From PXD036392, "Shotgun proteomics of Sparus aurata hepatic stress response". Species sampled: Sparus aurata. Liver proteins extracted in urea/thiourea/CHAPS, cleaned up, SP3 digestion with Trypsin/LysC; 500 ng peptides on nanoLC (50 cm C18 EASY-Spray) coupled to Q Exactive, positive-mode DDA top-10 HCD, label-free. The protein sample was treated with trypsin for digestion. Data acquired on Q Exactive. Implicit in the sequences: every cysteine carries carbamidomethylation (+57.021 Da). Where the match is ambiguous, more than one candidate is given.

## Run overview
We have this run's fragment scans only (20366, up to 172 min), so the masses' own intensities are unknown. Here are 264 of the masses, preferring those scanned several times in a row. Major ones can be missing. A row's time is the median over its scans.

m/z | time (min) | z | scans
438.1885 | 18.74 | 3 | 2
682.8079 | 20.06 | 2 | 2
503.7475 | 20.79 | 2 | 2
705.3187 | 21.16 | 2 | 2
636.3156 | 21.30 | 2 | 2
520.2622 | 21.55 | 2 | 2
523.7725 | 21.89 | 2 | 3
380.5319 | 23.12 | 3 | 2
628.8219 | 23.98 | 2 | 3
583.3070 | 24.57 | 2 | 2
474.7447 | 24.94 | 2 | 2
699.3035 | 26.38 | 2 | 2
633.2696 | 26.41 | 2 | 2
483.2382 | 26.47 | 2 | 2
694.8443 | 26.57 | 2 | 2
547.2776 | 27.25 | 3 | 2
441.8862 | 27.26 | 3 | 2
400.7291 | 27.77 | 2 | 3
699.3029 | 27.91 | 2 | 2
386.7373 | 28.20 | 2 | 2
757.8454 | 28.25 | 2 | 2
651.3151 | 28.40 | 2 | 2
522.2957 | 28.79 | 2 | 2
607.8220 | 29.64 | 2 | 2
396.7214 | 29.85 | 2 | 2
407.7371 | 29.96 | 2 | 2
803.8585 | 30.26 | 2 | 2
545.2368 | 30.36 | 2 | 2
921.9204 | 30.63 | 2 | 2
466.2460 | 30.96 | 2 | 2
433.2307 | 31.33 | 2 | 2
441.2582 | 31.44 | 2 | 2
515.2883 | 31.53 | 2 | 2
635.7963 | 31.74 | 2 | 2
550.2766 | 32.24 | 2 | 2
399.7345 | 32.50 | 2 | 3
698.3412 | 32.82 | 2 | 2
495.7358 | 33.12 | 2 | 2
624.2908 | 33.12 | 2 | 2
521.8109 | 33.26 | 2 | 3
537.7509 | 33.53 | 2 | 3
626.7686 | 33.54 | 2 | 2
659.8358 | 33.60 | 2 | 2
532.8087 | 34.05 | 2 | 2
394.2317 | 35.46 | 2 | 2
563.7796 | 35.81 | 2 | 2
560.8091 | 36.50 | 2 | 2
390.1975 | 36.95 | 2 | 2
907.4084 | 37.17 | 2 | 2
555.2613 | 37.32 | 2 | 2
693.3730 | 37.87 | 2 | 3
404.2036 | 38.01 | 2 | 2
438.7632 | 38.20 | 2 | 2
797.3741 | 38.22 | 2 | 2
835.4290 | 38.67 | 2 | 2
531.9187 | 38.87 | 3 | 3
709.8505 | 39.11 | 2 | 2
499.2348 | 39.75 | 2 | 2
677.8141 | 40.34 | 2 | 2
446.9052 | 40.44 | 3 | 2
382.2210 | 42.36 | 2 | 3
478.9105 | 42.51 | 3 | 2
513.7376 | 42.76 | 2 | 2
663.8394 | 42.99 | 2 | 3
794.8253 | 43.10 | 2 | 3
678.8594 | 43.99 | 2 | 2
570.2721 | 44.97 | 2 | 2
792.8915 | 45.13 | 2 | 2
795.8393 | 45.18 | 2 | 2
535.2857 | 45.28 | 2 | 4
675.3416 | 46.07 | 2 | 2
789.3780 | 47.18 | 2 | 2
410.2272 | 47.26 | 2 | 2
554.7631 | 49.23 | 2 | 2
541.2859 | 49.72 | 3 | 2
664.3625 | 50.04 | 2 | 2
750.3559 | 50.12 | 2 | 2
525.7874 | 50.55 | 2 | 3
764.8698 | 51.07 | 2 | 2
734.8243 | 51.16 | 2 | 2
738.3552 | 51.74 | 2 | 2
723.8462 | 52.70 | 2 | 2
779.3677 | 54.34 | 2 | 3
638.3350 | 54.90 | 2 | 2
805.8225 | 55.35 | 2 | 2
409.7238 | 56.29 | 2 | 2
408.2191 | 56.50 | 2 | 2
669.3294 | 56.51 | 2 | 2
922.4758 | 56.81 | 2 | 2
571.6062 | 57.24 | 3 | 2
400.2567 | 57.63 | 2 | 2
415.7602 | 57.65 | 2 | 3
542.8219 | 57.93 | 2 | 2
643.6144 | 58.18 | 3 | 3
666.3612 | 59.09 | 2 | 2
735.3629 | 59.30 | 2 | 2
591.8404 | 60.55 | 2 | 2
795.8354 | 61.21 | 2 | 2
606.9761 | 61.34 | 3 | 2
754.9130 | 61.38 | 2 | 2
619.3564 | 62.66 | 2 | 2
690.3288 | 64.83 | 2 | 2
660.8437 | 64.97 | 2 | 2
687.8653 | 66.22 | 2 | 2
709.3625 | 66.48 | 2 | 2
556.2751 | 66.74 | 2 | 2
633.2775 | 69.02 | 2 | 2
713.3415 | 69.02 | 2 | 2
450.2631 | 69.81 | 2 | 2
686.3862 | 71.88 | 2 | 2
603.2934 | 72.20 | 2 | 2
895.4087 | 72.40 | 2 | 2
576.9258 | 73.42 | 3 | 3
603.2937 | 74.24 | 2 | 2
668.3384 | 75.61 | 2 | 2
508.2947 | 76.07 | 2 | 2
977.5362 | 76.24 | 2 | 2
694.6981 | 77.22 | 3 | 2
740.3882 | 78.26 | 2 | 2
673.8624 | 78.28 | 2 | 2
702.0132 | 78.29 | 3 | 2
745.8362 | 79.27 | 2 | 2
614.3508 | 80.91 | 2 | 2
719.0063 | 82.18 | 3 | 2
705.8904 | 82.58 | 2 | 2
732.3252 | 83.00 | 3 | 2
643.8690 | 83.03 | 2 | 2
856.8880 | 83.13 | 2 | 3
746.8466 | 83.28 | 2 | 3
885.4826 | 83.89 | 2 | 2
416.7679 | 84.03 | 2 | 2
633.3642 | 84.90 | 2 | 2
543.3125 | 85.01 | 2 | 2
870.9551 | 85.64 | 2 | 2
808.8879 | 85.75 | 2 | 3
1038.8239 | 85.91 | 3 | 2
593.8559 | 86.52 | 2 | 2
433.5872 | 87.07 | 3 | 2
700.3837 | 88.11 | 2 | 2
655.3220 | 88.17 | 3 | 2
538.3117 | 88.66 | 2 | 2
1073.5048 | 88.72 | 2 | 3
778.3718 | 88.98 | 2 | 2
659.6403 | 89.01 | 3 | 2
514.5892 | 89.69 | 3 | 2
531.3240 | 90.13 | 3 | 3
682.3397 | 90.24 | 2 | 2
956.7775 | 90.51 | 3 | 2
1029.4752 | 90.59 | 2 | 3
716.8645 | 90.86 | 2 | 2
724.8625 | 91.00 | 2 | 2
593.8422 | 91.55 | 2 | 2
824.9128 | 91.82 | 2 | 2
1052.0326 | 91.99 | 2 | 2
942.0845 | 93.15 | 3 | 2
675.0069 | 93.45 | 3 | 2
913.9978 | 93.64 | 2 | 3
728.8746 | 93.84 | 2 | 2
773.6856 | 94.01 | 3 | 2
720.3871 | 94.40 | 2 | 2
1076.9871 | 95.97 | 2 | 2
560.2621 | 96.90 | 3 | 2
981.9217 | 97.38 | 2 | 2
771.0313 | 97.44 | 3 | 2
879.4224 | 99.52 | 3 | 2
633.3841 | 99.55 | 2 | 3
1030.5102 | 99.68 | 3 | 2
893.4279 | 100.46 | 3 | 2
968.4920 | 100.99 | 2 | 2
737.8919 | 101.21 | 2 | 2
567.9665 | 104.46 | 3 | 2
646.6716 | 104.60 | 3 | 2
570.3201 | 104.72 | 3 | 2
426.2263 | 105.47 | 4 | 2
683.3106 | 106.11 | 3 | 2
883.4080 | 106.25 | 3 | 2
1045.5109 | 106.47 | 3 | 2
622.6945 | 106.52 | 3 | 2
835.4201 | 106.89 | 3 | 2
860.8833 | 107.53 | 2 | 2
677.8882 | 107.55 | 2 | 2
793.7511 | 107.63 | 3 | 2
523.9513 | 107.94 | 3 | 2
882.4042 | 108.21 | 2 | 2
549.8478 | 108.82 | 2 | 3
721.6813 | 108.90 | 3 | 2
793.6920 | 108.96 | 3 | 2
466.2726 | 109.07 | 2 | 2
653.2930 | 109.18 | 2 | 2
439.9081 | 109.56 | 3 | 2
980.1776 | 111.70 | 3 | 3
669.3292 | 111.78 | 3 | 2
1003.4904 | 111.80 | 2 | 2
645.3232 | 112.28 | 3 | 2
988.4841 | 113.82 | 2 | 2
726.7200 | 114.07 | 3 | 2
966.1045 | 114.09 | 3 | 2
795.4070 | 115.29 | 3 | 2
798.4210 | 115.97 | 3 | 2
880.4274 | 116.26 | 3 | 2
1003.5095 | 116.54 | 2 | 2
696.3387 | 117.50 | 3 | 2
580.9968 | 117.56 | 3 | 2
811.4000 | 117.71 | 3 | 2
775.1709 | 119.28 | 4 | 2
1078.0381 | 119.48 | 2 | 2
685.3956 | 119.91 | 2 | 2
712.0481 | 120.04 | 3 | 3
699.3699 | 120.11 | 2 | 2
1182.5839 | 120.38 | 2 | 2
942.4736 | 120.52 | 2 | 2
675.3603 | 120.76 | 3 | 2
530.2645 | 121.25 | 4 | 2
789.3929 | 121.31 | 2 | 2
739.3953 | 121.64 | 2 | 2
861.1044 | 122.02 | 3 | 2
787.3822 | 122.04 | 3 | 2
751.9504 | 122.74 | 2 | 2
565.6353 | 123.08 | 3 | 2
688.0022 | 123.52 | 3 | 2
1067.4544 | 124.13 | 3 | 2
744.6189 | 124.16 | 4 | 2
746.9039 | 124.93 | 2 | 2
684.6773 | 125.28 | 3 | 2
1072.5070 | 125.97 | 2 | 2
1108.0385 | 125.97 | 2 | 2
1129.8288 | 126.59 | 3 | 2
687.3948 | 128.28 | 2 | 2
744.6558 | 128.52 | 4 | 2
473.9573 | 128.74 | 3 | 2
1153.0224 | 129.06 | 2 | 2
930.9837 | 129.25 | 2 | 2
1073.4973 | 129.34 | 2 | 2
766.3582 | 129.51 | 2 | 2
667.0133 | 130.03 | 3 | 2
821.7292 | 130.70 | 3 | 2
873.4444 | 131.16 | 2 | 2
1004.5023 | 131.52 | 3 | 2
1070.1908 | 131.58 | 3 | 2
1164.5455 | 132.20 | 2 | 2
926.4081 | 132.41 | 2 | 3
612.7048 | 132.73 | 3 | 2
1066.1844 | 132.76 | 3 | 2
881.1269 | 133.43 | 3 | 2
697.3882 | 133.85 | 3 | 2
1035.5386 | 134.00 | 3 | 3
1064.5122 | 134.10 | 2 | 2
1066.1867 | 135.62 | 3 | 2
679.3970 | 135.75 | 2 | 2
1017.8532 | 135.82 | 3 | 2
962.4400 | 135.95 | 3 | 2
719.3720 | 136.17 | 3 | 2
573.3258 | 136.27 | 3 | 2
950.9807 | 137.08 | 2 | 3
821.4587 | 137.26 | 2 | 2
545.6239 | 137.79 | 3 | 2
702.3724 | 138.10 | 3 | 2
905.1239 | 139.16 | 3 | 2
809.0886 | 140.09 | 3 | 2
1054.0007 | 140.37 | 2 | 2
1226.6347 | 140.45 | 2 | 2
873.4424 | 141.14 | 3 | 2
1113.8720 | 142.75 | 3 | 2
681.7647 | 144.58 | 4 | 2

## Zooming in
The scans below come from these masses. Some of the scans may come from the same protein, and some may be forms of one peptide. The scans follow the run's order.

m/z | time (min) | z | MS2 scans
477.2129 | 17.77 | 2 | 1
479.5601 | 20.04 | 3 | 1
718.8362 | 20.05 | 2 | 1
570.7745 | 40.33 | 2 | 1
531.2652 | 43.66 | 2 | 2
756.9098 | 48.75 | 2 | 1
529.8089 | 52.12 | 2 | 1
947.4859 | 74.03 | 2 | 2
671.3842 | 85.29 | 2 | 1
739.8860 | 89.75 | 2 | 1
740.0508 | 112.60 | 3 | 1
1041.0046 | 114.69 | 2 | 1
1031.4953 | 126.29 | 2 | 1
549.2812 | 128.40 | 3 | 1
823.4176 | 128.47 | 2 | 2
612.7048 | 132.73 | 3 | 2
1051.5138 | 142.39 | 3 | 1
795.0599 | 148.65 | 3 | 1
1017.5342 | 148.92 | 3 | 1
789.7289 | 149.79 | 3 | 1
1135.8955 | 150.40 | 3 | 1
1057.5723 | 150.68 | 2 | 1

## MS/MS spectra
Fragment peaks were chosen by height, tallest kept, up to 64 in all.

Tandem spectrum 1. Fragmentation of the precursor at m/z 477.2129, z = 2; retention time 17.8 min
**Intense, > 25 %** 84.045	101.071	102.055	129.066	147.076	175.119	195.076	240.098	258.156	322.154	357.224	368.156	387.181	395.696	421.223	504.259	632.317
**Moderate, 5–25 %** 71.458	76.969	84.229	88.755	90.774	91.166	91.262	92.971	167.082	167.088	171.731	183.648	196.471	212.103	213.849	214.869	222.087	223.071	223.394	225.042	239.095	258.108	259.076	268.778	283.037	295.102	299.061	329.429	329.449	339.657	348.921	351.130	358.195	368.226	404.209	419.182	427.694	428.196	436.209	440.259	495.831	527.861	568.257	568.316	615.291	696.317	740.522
Assigned peaks: y1 +R at 175.119, y2 +M[+15.9949] at 322.154, y3 +V at 421.223, y4 +M[+15.9949] at 568.257, y5 +Q at 696.317, b2 +EQ at 258.108, y2-CH4SO at 258.156, y3-CH4SO at 357.224, y4-CH4SO at 504.259, y5-CH4SO at 632.317, b2-H2O at 240.098, b3-H2O at 368.156, a1 at 102.055, Imm-E-H2O at 84.045, Imm-Q at 101.071
Candidate: EQQM[+15.9949]VM[+15.9949]R
Certainty: probable, 85%
Protein: Protein transport protein SEC61 subunit alpha (SEC61A1, A0A671W4K6)

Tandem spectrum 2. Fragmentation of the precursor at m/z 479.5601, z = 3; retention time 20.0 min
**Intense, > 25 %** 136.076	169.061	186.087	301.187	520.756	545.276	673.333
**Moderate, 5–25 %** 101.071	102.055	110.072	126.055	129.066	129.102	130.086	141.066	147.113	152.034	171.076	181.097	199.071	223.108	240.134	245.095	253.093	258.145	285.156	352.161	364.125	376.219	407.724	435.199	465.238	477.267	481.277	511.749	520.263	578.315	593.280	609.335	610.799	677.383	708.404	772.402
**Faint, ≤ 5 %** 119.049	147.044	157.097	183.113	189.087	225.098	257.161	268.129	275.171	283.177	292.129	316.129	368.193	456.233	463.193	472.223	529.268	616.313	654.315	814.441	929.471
Assigned peaks: y1 +K at 147.113, y2 +Q at 275.171, y3 +T at 376.219, y4 +T at 477.267, y5 +T at 578.315, y6 +V at 677.383, y7 +H at 814.441, y7(2+) at 407.724, y8 +D at 929.471, y8(2+) at 465.238, y9(2+) +Q at 529.268, y10(2+) +Y at 610.799, y11(2+) +S at 654.315, y1-H2O at 129.102, y1-NH3 at 130.086, y2-H2O at 257.161, y2-NH3 at 258.145, y8-H2O(2+) at 456.233, y9-H2O(2+) at 520.263, y9-NH3(2+) at 520.756, b2-H2O at 199.071, a1 at 102.055, a2 at 189.087, internal DHV at 352.161, Imm-Q at 101.071, Imm-H at 110.072, Imm-Y at 136.076
Candidate: ESYQDHVTTTQK
Certainty: confident, 99%
Protein: Ribosome binding protein 1a (RRBP1, A0A671YV38)
Apparently also in the isolation window: GQVGAPM[+15.9949]PGK, charge 2, m/z 479.24; its peaks: b2 at 186.087, b3 at 285.156, y3 at 301.187, y5 at 545.276, y6 at 616.313, y7 at 673.333, y8 at 772.402

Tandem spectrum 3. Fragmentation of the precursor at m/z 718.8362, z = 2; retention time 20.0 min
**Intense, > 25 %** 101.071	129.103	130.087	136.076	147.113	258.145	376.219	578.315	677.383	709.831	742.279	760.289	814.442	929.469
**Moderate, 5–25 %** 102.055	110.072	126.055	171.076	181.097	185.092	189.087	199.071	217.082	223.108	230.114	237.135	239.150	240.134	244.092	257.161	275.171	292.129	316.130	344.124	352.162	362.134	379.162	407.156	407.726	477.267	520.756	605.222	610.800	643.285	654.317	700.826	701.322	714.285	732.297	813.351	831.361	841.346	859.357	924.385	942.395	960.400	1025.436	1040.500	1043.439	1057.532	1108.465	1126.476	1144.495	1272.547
The same neutral mass as scan 2, in a different charge state and at about the same time. The peaks in common include that scan's y4, y5, y6, y7, y7(2+), y8, y10(2+) and y11(2+).
Assigned peaks: y1 +K at 147.113, y2 +Q at 275.171, y3 +T at 376.219, y4 +T at 477.267, y5 +T at 578.315, y6 +V at 677.383, y7 +H at 814.442, y7(2+) at 407.726, y8 +D at 929.469, y9 +Q at 1057.532, y10(2+) +Y at 610.800, y11(2+) +S at 654.317, b2 +ES at 217.082, b6 at 760.289, b7 +V at 859.357, b8 +T at 960.400, y1-H2O at 129.103, y1-NH3 at 130.087, y2-H2O at 257.161, y2-NH3 at 258.145, y9-NH3 at 1040.500, y9-NH3(2+) at 520.756, b2-H2O at 199.071, b3-H2O at 362.134, b5-H2O at 605.222, b6-H2O at 742.279, b7-H2O at 841.346, b8-H2O at 942.395, b9-H2O at 1043.439, b10-H2O at 1144.495, b11-H2O at 1272.547, a1 at 102.055, a2 at 189.087, a6 at 732.297, a7 at 831.361, parent-H2O(2+) at 709.831, internal TQ at 230.114, internal HV at 237.135, internal QD at 244.092, internal YQ at 292.129, internal DHV at 352.162, internal SYQ at 379.162, internal YQD at 407.156, Imm-Q at 101.071, Imm-H at 110.072, Imm-Y at 136.076
Candidate: ESYQDHVTTTQK
Certainty: confident, 99%
Protein: Ribosome binding protein 1a (RRBP1, A0A671YV38)

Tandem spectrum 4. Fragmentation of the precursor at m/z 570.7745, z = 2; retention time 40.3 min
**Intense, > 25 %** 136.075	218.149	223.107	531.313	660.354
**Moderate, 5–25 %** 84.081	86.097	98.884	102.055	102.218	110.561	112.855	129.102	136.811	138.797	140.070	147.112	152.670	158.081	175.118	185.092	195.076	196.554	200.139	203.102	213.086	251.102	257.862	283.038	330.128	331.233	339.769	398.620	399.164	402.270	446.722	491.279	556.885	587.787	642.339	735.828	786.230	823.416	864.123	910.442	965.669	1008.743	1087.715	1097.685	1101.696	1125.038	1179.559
Assigned peaks: y1 +K at 147.112, y2 +A at 218.149, y3 +L at 331.233, y4 +A at 402.270, y5 +E at 531.313, y6 +E at 660.354, y7 +Y at 823.416, y8 +S at 910.442, y1-H2O at 129.102, y2-H2O at 200.139, y6-H2O at 642.339, y8-H2O(2+) at 446.722, b2-H2O at 213.086, a1 at 102.055, a2 at 203.102, internal SY-CO at 223.107, internal SY at 251.102, internal EEA at 330.128, Imm-K-NH3 at 84.081, Imm-L/I at 86.097, Imm-Y at 136.075
Candidate: ETSYEEALAK
Certainty: confident, 99%
Protein: Ribosome binding protein 1a (RRBP1, A0A671YV38)

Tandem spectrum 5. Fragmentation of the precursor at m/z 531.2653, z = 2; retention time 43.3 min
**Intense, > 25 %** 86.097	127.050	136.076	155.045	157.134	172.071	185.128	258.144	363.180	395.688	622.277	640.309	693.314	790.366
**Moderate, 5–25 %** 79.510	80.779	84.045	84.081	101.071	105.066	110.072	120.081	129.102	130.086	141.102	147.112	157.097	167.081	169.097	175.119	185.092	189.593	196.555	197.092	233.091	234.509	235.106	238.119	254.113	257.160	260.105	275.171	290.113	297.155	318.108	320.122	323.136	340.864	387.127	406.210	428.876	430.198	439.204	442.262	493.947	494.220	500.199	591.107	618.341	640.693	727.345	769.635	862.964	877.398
Assigned peaks: y1 +R at 175.119, y3 +GM at 363.180, y4 +M at 494.220, y5 +Q at 622.277, y6 +A at 693.314, y7 +P at 790.366, y7(2+) at 395.688, y8 +S at 877.398, y8(2+) at 439.204, b2 +LA at 185.128, y8-H2O(2+) at 430.198, a2 at 157.134, internal PAQ at 297.155, Imm-Q-NH3 at 84.045, Imm-L/I at 86.097, Imm-Q at 101.071
Candidate: LASPAQMGMR
Certainty: confident, 99%
Protein: chymotrypsin (CTRB2, A0A671VC77)

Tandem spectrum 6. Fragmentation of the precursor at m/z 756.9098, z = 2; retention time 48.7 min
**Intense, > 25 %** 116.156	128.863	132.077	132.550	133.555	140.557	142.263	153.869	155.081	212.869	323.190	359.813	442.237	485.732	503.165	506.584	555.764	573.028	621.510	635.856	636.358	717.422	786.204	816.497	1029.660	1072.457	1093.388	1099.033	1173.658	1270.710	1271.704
Assigned peaks: y6 at 717.422, y7 +V at 816.497, y12 at 1173.658, y13 +P at 1270.710, y13(2+) at 635.856, y13(2+) iso1 at 636.358
Candidate: NQPGGGSVVTTQVIR
Certainty: probable, 90%
Protein: Plac8 onzin related protein 1 (A0A671W3Y9)

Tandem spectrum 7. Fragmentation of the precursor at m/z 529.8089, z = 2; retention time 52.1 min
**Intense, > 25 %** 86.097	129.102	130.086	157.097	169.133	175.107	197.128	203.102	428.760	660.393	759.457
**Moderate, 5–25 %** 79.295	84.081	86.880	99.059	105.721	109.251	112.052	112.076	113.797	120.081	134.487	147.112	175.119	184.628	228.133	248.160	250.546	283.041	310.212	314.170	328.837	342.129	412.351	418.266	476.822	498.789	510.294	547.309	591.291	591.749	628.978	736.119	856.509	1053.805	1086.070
Assigned peaks: y1 +K at 147.112, y2 +T at 248.160, y4 +AV at 418.266, y5 +E at 547.309, y6 +L at 660.393, y7 +V at 759.457, y8 +P at 856.509, y8(2+) at 428.760, b2 +TT at 203.102, y1-H2O at 129.102, y1-NH3 at 130.086, a2 at 175.107, internal PV-CO at 169.133, internal PV at 197.128, internal PVL at 310.212, internal LEA at 314.170, internal PVLEA at 510.294, Imm-K-NH3 at 84.081, Imm-L/I at 86.097
Candidate: TTPVLEAVTK
Certainty: confident, 99%
Protein: Ribosome binding protein 1a (RRBP1, A0A671YV38)

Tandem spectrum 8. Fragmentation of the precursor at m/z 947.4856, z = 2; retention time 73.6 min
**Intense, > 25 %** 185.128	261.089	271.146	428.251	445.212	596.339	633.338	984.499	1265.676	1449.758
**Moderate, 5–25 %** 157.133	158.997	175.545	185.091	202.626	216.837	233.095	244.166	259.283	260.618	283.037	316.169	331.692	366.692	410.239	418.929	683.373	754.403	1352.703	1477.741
Assigned peaks: y2 +PK at 244.166, y4 +PS at 428.251, y6 +PA at 596.339, y7 +S at 683.373, y8 +A at 754.403, y10 +TE at 984.499, y13 +PAL at 1265.676, y13(2+) at 633.338, y14 +S at 1352.703, y15 +P at 1449.758, b2 +IA at 185.128, b3 +M at 316.169, b4 +E at 445.212, y4-H2O at 410.239, a2 at 157.133, internal PS at 185.091, internal ME-CO at 233.095, internal ME at 261.089
Candidate: IAMEPSPALTEASPAPSPK
Certainty: confident, 99%
Protein: Ribosome binding protein 1a (RRBP1, A0A671YV38)

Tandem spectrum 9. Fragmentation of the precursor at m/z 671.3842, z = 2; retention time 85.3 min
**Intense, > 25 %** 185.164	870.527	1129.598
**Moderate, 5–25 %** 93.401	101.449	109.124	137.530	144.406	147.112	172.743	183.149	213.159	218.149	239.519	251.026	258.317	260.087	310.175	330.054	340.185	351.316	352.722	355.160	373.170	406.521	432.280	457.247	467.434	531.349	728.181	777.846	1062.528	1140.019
Assigned peaks: y1 +K at 147.112, y2 +A at 218.149, y4 +TL at 432.280, y5 +V at 531.349, y8 +PIE at 870.527, y11 +DGS at 1129.598, b2 +LV at 213.159, b3-H2O at 310.175, a2 at 185.164, internal DGS at 260.087, internal PIE at 340.185
Candidate: LVDGSPIEVTLAK
Certainty: confident, 99%
Protein: APOBEC1 complementation factor (A1CF, A0A671WUU6)

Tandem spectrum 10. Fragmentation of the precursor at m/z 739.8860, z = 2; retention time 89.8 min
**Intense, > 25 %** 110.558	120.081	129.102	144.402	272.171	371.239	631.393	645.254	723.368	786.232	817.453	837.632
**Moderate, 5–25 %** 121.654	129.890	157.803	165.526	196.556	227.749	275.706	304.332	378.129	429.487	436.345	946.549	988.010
Assigned peaks: y2 +PR at 272.171, y3 +V at 371.239, y5 +FI at 631.393, y7 +GE at 817.453, a2 at 129.102, internal FDD at 378.129, Imm-F at 120.081
Candidate: GVFDDKGEFIVPR
Certainty: probable, 90%
Protein: Phytanoyl-CoA dioxygenase domain-containing protein 1 (PHYHD1, A0A671W6A2)

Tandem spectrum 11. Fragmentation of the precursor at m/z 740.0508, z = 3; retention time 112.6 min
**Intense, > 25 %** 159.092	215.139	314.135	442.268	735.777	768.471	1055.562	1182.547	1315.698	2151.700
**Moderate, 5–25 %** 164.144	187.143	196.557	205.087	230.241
Assigned peaks: y7 at 768.471, y12 at 1315.698, b2 +LT at 215.139, a2 at 187.143, internal PSE at 314.135
Candidate: LTFDPSEIPSFSEPTAVKPR
Certainty: possible, 60%
Protein: Phosphoribosylformylglycinamidine synthase (PFAS, A0A671VX58), if the peptide is right

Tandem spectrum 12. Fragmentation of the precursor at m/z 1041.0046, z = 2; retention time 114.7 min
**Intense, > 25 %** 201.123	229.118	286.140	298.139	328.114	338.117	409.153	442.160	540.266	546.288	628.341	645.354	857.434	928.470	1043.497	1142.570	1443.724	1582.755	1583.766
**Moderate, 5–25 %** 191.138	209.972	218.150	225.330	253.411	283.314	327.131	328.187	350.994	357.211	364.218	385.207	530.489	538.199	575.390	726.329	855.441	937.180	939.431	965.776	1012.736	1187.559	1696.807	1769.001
Assigned peaks: y2 +AK at 218.150, y5 +AQE at 546.288, y6 +V at 645.354, y8 +PD at 857.434, y9 +A at 928.470, y10 +D at 1043.497, y11 +V at 1142.570, y15 at 1582.755, y16 +N at 1696.807, b2 +DL at 229.118, b3 +G at 286.140, b4 +V at 385.207, b9 at 939.431, a2 at 201.123, a4 at 357.211, internal NPD at 327.131, internal PDD at 328.114, internal DLV at 328.187, internal NPDD at 442.160, internal PDDLV at 540.266, y15 iso1 at 1583.766
Candidate: DLGVNPDDLVDAPDVAQEAK
Certainty: confident, 99%
Protein: Sorting and assembly machinery component 50 homolog, like (SAMM50, A0A671VVK7)

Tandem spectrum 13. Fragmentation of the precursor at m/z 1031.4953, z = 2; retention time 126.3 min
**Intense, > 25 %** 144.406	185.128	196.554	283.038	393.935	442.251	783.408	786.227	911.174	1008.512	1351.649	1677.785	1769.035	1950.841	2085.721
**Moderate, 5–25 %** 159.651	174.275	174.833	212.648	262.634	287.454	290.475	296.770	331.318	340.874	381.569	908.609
Assigned peaks: y6 at 783.408, y8 +PQ at 1008.512, y11 +DDL at 1351.649, y13 +YY at 1677.785, b2 +IA at 185.128
Candidate: IAAEYYDDLPQYTSWVK
Certainty: probable, 90%
Protein: Sphingolipid delta(4)-desaturase DES1 (DEGS1, A0A671VIM7)

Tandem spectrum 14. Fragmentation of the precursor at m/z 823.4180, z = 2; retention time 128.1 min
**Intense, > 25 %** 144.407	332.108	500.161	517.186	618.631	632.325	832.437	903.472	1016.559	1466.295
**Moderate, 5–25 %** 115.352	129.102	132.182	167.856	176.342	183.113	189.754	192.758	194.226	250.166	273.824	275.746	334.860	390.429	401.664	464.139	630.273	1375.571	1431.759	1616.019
Assigned peaks: y5 at 632.325, y7 +SL at 832.437, y8 +A at 903.472, y9 +I at 1016.559, b3 +SED at 332.108, b5 +AN at 517.186, b6 +L at 630.273, y1-H2O at 129.102, b5-NH3 at 500.161
Candidate: SEDANLIASLQDELK
Certainty: probable, 90%
Protein: Ribosome binding protein 1a (RRBP1, A0A671YV38)

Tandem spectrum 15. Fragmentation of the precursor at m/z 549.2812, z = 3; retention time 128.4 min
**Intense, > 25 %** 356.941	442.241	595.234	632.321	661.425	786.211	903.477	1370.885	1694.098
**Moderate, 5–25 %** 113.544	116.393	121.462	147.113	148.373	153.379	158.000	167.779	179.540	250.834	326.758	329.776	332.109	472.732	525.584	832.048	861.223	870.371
Same neutral mass as scan 14, in a different charge state and at about the same time. Recurring here: that scan's b3, y5 and y8.
Assigned peaks: y1 +K at 147.113, y5 at 632.321, y8 +ASL at 903.477, b3 +SED at 332.109
Candidate: SEDANLIASLQDELK
Certainty: probable, 90%
Protein: Ribosome binding protein 1a (RRBP1, A0A671YV38)

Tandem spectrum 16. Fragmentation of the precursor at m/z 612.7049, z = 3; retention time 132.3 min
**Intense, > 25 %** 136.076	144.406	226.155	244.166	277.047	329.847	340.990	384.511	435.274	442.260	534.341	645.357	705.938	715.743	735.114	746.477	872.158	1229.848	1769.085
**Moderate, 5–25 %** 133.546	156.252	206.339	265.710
Assigned peaks: y2 +PK at 244.166, y6 at 746.477, b4 at 435.274, b5 +V at 534.341, y2-H2O at 226.155, Imm-Y at 136.076
Candidate: IIHAVLTDQVYLLLPK
Certainty: probable, 90%
Protein: Short chain dehydrogenase/reductase family 16C, member 5a (SDR16C5, A0A671UCQ9)

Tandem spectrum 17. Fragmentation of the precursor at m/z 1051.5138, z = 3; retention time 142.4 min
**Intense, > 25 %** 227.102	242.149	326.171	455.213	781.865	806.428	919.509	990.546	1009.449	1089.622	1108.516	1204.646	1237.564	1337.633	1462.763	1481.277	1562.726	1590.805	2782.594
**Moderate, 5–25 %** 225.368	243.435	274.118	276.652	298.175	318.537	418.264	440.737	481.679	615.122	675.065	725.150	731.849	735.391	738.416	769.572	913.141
Assigned peaks: y4 at 418.264, y9 at 1009.449, y10 +V at 1108.516, y11 +E at 1237.564, y14 +PEV at 1562.726, y14(2+) at 781.865, b2 +IQ at 242.149, b6 at 735.391, b7 +A at 806.428, b8 +I at 919.509, b9 +A at 990.546, b10 +V at 1089.622, b11 +D at 1204.646, b14 +WAE at 1590.805, internal EP at 227.102, internal PEV at 326.171, internal EPEV at 455.213
Candidate: IQLWGHAIAVDWAEPEVEVDEDTMATVK
Certainty: probable, 90%
Protein: APOBEC1 complementation factor (A1CF, A0A671WUU6)

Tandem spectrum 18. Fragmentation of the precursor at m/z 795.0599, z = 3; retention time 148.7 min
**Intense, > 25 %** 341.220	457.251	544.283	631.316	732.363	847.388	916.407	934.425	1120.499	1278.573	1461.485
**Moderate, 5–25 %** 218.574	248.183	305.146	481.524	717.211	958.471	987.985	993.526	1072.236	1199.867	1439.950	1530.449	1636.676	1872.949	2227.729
Assigned peaks: y5 at 457.251, y6 +S at 544.283, y7 +S at 631.316, y8 +T at 732.363, y9 +D at 847.388, y10 +S at 934.425, y11 +W at 1120.499, y13 +GT at 1278.573, y10-H2O at 916.407, internal NLL at 341.220
Candidate: FSGNFLVNLLGTWSDTSSGGPAR
Certainty: probable, 90%
Protein: Protein transport protein SEC61 subunit alpha (SEC61A1, A0A671W4K6)

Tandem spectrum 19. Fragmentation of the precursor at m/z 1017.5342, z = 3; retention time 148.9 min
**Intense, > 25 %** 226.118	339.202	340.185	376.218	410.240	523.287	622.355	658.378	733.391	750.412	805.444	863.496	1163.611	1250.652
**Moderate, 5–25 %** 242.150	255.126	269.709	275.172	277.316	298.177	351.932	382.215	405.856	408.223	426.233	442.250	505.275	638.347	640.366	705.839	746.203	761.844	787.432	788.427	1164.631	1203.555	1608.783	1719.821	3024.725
Assigned peaks: y2 +QK at 275.172, y3 +T at 376.218, y4 +F at 523.287, y5 +V at 622.355, y6 +Q at 750.412, y7 +L at 863.496, y9 +NW at 1163.611, y10 +S at 1250.652, b6 at 658.378, b7 +F at 805.444, y4-H2O at 505.275, y6-NH3 at 733.391, y14-H2O at 1719.821, b3-H2O at 298.177, b4-H2O at 426.233, b6-H2O at 640.366, b7-H2O at 787.432, internal PQ at 226.118, internal LQ at 242.150, internal PQI at 339.202, internal PQIA at 410.240, internal PQIAVE at 638.347
Candidate: TTLQTLFPQIAVETEQSNWLQVFTQK
Certainty: probable, 90%
Protein: Ribosome binding protein 1a (RRBP1, A0A671YV38)

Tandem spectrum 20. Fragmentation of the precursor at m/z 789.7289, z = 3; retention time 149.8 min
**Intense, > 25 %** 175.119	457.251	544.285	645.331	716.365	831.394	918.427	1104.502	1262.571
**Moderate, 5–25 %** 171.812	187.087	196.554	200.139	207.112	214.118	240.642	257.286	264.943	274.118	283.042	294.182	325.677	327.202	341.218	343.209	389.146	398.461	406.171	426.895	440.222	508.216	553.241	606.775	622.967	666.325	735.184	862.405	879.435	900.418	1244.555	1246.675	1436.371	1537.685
Assigned peaks: y1 +R at 175.119, y3 +PA at 343.209, y5 +GG at 457.251, y6 +S at 544.285, y7 +T at 645.331, y8 +A at 716.365, y9 +D at 831.394, y10 +S at 918.427, y11 +W at 1104.502, y13 +GT at 1262.571, b4 at 406.171, b5 +F at 553.241, b6 +L at 666.325, b8 +VN at 879.435, y5-NH3 at 440.222, y10-H2O at 900.418, y13-H2O at 1244.555, b3-H2O at 274.118, b4-NH3 at 389.146, b8-NH3 at 862.405, a2 at 207.112, internal VN at 214.118, internal LVN at 327.202, internal NLL at 341.218
Candidate: FSGNFLVNLLGTWSDATSGGPAR
Certainty: confident, 99%
Protein: a variant or close relative of Protein transport protein SEC61 subunit alpha (SEC61A1, A0A671W4K6)

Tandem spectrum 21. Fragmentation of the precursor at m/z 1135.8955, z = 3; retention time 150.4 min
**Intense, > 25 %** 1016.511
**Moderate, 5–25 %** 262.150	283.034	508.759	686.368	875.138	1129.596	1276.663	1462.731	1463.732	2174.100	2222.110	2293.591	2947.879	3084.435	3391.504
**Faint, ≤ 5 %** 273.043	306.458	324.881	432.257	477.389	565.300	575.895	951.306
Assigned peaks: y2 +SR at 262.150, y4 +GI at 432.257, y10 at 1016.511, y10(2+) at 508.759, y11 +I at 1129.596, y11(2+) at 565.300, y12 +F at 1276.663, y13 +W at 1462.731, b6 at 686.368, y13 iso1 at 1463.732
Candidate: VMGVWIALEDATVNNGCLWFIPGTQNSGISR
Certainty: possible, 60%
Protein: Phytanoyl-CoA dioxygenase domain-containing protein 1 (PHYHD1, A0A671W6A2), if the peptide is right

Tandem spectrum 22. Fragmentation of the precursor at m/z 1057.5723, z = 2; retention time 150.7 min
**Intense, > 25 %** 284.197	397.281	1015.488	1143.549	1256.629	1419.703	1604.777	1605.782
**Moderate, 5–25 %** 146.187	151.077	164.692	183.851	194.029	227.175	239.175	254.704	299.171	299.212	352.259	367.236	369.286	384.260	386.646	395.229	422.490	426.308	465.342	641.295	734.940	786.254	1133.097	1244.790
Assigned peaks: y3 +TFK at 395.229, y5 +MD at 641.295, y8 +FNL at 1015.488, y10 +GA at 1143.549, y11 +L at 1256.629, y12 +Y at 1419.703, y14 +GQ at 1604.777, b3 +LGI at 284.197, b4 +L at 397.281, a4 at 369.286, internal IL at 227.175, internal LGQ at 299.171, y14 iso1 at 1605.782
Candidate: LGILLGQYLGAFNLMDTFK
Certainty: confident, 99%
Protein: Short chain dehydrogenase/reductase family 16C, member 5a (SDR16C5, A0A671UCQ9)

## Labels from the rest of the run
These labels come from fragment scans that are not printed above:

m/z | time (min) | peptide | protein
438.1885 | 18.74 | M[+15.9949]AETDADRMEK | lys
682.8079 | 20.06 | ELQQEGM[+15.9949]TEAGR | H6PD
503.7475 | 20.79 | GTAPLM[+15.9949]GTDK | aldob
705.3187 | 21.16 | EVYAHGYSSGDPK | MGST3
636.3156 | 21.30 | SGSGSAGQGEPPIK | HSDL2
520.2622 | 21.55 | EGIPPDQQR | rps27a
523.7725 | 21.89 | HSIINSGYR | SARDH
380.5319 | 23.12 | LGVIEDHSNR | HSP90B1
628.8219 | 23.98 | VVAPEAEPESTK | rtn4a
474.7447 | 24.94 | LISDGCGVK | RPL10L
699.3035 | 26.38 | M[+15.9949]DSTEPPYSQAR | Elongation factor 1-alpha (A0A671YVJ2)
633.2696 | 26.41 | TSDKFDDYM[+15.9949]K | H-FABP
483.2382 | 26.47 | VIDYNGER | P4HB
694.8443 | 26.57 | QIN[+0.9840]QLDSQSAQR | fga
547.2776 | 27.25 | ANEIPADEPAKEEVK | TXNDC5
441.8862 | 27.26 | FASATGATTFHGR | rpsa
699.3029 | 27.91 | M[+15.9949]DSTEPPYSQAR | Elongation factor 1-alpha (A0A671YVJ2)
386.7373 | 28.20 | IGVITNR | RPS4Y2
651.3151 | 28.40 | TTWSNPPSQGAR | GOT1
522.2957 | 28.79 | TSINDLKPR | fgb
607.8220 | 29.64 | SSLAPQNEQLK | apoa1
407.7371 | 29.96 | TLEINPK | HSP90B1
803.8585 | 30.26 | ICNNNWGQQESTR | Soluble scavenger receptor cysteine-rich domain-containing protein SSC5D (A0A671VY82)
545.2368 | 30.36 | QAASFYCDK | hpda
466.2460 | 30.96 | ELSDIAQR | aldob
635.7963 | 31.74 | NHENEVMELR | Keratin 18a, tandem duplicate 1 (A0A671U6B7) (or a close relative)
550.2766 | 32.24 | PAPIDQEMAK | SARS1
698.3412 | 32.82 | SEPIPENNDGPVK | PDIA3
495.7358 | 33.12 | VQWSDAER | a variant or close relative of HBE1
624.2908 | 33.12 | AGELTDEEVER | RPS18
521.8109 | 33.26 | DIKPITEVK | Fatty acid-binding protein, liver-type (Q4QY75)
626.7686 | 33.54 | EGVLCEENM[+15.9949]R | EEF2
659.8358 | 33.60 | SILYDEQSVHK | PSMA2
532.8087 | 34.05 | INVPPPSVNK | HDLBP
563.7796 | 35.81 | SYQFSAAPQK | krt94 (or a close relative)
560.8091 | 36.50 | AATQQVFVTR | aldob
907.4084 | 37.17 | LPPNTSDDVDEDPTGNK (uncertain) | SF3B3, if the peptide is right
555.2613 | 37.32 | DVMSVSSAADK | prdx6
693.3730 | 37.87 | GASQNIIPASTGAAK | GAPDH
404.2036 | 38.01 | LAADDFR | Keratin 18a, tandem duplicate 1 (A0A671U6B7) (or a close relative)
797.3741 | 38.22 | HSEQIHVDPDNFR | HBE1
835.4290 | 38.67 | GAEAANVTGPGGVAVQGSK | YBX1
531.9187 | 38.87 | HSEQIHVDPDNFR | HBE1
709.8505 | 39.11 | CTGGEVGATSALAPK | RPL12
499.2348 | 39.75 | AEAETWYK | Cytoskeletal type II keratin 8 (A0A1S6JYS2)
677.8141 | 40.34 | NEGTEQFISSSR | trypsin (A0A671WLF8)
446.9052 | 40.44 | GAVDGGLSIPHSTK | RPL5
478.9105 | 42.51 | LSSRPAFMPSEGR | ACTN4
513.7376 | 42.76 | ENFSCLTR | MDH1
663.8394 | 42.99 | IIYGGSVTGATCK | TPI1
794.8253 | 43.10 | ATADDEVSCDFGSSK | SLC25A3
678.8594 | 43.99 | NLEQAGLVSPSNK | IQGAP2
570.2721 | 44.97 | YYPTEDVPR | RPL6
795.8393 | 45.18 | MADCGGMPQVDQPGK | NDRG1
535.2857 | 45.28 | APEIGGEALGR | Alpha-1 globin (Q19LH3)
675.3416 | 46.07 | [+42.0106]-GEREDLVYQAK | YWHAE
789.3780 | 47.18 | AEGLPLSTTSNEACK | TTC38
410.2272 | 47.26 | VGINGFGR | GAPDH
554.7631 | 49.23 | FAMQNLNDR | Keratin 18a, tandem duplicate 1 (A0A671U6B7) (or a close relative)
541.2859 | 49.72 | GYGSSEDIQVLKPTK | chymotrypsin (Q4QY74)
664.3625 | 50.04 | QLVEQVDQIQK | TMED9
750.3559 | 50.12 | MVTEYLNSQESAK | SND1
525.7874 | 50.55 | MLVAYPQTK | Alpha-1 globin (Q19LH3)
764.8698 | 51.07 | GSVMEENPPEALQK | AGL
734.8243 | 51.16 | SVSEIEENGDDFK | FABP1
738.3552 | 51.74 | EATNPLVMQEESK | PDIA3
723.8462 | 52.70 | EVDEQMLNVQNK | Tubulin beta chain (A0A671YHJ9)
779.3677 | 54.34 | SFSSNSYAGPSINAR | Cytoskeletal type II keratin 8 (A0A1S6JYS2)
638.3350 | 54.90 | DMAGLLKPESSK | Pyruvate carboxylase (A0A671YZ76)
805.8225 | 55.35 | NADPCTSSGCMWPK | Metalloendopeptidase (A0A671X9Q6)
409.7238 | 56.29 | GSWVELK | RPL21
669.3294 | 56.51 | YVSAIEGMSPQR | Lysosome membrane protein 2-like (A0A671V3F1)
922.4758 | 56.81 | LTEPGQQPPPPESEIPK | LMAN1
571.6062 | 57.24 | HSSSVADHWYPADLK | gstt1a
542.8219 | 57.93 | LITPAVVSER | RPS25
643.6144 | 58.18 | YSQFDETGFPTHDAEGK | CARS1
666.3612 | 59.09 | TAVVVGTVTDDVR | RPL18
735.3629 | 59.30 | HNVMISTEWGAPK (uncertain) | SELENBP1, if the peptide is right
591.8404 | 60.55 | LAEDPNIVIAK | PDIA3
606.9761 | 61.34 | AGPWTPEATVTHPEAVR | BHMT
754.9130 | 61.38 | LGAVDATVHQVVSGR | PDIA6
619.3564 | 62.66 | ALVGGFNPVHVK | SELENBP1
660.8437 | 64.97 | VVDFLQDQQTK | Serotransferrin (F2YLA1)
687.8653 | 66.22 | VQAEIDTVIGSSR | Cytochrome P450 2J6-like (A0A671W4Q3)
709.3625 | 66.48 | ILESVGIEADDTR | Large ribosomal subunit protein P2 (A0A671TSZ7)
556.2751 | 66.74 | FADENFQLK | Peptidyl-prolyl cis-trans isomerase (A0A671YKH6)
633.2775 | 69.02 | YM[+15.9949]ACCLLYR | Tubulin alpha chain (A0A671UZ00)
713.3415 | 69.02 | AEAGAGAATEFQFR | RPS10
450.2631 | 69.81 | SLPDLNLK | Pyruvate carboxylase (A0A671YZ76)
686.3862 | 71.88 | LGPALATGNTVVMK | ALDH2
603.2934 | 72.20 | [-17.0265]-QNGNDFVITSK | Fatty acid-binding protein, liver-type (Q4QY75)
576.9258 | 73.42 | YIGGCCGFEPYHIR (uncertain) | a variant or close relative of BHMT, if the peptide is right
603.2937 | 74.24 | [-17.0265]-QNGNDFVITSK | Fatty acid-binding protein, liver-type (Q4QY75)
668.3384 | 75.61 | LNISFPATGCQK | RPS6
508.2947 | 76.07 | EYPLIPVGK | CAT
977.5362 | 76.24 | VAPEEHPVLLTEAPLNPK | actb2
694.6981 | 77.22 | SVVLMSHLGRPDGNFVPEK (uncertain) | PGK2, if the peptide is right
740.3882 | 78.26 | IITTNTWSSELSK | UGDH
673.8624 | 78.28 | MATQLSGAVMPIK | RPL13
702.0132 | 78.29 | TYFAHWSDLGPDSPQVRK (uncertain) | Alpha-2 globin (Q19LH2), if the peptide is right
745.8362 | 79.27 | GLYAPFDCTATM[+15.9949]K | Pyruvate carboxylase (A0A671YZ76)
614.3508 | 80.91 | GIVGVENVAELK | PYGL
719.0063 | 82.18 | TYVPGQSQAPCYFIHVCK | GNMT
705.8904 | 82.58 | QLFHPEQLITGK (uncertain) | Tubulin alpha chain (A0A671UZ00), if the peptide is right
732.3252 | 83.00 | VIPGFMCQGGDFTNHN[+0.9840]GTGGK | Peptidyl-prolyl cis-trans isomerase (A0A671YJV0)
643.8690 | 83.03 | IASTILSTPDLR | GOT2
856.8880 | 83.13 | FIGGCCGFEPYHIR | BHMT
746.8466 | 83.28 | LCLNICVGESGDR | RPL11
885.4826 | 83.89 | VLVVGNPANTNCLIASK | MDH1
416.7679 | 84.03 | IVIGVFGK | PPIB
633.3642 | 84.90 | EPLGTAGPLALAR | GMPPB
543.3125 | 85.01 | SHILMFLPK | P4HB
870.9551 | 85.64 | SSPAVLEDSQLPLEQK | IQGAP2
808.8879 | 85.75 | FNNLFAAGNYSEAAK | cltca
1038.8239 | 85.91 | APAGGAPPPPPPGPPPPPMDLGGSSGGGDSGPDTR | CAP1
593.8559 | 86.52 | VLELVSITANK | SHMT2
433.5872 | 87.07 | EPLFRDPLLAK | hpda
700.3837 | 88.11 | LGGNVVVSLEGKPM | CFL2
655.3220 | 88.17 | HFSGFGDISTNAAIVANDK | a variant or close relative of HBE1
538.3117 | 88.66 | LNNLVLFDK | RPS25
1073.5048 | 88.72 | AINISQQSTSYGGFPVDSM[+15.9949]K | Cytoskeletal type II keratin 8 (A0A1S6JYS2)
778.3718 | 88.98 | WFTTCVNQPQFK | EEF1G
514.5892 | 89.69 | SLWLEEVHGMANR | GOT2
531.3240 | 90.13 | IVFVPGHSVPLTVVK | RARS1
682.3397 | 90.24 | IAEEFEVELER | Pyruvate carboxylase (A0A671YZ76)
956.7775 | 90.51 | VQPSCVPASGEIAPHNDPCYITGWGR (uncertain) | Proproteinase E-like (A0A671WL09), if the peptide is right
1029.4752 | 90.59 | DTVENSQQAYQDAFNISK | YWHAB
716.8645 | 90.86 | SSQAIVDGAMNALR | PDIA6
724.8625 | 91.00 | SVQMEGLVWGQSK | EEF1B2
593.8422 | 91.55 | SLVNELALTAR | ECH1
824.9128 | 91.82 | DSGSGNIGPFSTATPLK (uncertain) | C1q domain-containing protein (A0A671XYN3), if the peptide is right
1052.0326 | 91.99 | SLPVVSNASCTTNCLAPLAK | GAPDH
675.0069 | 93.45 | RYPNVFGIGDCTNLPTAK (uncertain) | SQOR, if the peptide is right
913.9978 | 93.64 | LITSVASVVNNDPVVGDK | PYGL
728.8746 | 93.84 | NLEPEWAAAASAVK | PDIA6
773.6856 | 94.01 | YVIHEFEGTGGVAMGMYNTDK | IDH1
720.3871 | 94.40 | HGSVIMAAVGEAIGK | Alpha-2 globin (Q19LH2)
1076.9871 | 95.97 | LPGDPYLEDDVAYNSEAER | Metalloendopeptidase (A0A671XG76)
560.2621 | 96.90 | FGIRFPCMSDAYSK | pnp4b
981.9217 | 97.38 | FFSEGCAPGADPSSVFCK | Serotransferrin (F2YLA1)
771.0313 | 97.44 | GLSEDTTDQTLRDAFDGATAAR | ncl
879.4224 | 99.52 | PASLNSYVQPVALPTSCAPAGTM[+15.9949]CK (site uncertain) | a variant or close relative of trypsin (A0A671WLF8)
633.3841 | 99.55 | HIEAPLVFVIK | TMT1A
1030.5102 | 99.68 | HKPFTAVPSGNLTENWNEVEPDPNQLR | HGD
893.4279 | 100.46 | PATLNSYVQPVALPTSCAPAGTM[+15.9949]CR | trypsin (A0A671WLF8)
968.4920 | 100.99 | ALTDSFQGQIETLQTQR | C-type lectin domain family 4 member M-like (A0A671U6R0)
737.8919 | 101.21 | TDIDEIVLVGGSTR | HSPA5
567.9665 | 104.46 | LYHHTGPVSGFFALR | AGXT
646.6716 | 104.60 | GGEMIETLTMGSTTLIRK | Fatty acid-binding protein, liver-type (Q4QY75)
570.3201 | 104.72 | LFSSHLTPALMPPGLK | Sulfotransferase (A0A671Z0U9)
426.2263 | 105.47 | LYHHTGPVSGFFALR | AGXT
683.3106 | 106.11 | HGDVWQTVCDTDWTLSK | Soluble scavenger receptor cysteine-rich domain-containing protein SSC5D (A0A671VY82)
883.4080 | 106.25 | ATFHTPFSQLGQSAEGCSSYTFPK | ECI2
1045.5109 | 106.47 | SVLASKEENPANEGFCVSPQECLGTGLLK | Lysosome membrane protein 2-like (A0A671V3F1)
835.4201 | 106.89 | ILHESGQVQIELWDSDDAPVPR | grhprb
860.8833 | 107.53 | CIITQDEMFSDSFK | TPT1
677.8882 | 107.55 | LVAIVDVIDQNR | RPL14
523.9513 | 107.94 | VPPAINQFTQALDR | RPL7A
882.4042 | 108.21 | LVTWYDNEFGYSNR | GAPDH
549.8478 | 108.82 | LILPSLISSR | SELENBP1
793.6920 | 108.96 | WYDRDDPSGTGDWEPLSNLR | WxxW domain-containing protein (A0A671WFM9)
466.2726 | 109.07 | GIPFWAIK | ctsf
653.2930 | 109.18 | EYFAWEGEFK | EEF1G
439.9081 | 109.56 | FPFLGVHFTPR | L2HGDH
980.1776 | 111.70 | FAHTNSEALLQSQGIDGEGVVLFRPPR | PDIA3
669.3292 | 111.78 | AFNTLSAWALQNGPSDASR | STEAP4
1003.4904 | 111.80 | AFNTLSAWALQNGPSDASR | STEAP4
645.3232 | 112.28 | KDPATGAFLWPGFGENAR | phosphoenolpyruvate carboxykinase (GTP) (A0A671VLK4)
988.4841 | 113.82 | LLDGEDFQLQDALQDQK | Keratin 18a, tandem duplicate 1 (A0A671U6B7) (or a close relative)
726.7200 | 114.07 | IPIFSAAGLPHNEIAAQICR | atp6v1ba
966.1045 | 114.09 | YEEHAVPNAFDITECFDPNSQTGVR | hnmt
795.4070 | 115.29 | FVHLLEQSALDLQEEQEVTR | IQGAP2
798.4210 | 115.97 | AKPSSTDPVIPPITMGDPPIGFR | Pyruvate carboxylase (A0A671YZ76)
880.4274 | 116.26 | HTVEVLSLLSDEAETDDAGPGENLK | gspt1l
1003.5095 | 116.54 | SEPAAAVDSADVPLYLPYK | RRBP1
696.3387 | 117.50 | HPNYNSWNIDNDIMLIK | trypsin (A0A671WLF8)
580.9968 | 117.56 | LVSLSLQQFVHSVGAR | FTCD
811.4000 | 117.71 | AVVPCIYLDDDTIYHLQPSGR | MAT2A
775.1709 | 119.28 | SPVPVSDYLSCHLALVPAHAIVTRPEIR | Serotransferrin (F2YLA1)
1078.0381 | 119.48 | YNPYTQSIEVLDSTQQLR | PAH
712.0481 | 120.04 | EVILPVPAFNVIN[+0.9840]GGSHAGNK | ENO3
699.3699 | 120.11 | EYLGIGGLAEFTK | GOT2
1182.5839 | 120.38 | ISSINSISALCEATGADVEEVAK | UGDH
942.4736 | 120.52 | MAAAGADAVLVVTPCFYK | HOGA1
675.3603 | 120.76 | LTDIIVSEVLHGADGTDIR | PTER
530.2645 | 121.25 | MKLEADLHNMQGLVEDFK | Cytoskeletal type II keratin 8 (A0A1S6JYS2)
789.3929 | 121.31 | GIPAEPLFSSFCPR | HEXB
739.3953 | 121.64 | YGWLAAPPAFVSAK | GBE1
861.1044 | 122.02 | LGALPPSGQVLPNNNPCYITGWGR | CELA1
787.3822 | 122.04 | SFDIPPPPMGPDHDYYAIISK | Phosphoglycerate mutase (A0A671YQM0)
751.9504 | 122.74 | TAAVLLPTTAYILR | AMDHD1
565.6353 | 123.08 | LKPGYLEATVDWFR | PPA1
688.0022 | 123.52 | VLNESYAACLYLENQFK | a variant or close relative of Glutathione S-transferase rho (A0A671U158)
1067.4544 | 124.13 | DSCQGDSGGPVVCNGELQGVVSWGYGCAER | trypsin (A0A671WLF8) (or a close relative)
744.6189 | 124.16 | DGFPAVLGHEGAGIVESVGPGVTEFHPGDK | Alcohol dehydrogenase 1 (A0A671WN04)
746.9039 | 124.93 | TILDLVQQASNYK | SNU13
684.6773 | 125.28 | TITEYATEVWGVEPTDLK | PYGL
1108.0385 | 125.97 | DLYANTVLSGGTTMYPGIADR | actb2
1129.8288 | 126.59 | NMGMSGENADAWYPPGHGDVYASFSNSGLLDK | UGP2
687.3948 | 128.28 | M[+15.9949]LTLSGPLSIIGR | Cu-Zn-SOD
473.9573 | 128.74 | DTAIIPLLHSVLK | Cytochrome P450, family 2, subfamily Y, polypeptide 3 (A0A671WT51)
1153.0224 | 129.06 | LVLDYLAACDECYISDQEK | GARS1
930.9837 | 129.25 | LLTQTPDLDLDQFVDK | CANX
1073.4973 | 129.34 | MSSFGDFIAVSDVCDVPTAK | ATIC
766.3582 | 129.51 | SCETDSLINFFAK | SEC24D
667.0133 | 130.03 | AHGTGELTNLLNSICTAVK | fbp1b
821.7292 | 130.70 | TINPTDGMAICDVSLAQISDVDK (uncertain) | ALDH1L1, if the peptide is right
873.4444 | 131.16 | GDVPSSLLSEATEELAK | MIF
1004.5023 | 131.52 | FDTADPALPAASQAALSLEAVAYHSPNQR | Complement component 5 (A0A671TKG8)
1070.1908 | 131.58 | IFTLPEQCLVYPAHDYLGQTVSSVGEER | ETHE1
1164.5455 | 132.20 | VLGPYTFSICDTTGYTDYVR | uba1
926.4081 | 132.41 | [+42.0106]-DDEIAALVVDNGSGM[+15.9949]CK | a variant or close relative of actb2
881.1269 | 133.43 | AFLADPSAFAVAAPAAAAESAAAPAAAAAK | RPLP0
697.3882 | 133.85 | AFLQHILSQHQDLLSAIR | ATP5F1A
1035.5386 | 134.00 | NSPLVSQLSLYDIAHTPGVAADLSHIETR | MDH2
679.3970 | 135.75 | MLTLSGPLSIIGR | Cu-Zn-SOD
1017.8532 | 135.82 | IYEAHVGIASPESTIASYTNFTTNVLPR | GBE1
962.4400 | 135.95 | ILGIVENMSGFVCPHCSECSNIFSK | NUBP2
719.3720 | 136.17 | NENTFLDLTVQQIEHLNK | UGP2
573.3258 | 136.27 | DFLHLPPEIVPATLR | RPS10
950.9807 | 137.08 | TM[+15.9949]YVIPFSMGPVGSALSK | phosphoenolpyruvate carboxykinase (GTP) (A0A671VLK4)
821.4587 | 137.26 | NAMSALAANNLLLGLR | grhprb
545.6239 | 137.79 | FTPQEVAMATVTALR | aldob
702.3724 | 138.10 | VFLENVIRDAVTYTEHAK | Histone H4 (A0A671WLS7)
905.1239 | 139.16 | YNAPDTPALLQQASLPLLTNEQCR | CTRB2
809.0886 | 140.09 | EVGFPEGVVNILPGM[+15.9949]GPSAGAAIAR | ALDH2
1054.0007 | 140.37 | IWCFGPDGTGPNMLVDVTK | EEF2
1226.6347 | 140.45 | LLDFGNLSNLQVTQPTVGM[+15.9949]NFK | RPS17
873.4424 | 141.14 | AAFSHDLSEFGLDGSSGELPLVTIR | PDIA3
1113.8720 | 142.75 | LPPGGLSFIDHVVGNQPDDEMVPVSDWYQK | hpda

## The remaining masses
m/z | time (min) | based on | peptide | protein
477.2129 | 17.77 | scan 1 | EQQM[+15.9949]VM[+15.9949]R | SEC61A1
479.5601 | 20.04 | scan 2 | ESYQDHVTTTQK | RRBP1
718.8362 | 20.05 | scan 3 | ESYQDHVTTTQK | RRBP1
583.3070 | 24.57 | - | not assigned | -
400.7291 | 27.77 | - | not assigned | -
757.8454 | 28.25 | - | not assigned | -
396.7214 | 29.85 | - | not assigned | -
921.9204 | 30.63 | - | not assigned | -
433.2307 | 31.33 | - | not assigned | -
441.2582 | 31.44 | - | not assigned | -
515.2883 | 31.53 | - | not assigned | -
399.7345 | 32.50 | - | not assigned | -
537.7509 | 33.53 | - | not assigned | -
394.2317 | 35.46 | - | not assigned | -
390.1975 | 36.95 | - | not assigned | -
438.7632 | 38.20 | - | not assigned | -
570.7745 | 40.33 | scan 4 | ETSYEEALAK | RRBP1
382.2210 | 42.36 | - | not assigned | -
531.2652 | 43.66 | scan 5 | LASPAQMGMR | CTRB2
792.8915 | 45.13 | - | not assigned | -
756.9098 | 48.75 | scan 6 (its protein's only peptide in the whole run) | NQPGGGSVVTTQVIR | Plac8 onzin related protein 1 (A0A671W3Y9) (rests on one peptide)
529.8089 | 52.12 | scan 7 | TTPVLEAVTK | RRBP1
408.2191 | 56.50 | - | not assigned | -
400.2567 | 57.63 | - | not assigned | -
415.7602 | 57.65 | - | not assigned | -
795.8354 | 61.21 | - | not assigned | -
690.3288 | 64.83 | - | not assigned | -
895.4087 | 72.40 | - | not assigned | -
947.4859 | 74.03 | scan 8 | IAMEPSPALTEASPAPSPK | RRBP1
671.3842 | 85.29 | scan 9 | LVDGSPIEVTLAK | A1CF
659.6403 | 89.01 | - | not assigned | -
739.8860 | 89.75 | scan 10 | GVFDDKGEFIVPR | PHYHD1
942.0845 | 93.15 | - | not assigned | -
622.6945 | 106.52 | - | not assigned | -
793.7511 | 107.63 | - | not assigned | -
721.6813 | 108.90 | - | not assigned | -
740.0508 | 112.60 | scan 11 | LTFDPSEIPSFSEPTAVKPR (uncertain) | PFAS, if the peptide is right
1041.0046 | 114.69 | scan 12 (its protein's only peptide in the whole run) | DLGVNPDDLVDAPDVAQEAK | SAMM50 (rests on one peptide)
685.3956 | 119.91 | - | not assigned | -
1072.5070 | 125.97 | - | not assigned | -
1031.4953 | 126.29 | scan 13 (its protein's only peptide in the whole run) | IAAEYYDDLPQYTSWVK | DEGS1 (rests on one peptide)
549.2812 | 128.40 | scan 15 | SEDANLIASLQDELK | RRBP1
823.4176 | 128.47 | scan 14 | SEDANLIASLQDELK | RRBP1
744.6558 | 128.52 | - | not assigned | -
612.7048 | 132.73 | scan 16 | IIHAVLTDQVYLLLPK | SDR16C5
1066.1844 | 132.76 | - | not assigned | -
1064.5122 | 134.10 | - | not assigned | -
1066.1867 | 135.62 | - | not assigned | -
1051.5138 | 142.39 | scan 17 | IQLWGHAIAVDWAEPEVEVDEDTMATVK | A1CF
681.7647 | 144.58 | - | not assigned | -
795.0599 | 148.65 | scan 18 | FSGNFLVNLLGTWSDTSSGGPAR | SEC61A1
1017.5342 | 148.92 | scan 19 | TTLQTLFPQIAVETEQSNWLQVFTQK | RRBP1
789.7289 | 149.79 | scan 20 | FSGNFLVNLLGTWSDATSGGPAR | a variant or close relative of SEC61A1
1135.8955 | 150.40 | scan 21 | VMGVWIALEDATVNNGCLWFIPGTQNSGISR (uncertain) | PHYHD1, if the peptide is right
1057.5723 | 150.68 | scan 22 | LGILLGQYLGAFNLMDTFK | SDR16C5

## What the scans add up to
- Scans 1, 18 and 20: 3 peptides of Protein transport protein SEC61 subunit alpha (SEC61A1, A0A671W4K6) or of its close relatives.
- Scans 2, 3, 4, 7, 8, 14, 15 and 19: 6 peptides of Ribosome binding protein 1a (RRBP1, A0A671YV38). These scans cover residues 35-44, 138-156, 255-264, 429-440, 685-699 and 768-793 of its 1092 residues.
- Scans 9 and 17: 2 peptides of APOBEC1 complementation factor (A1CF, A0A671WUU6). These scans cover residues 205-232 and 291-303 of its 619 residues.
- Scans 16 and 22: 2 peptides of Short chain dehydrogenase/reductase family 16C, member 5a (SDR16C5, A0A671UCQ9). These scans cover residues 250-265 and 281-299 of its 306 residues.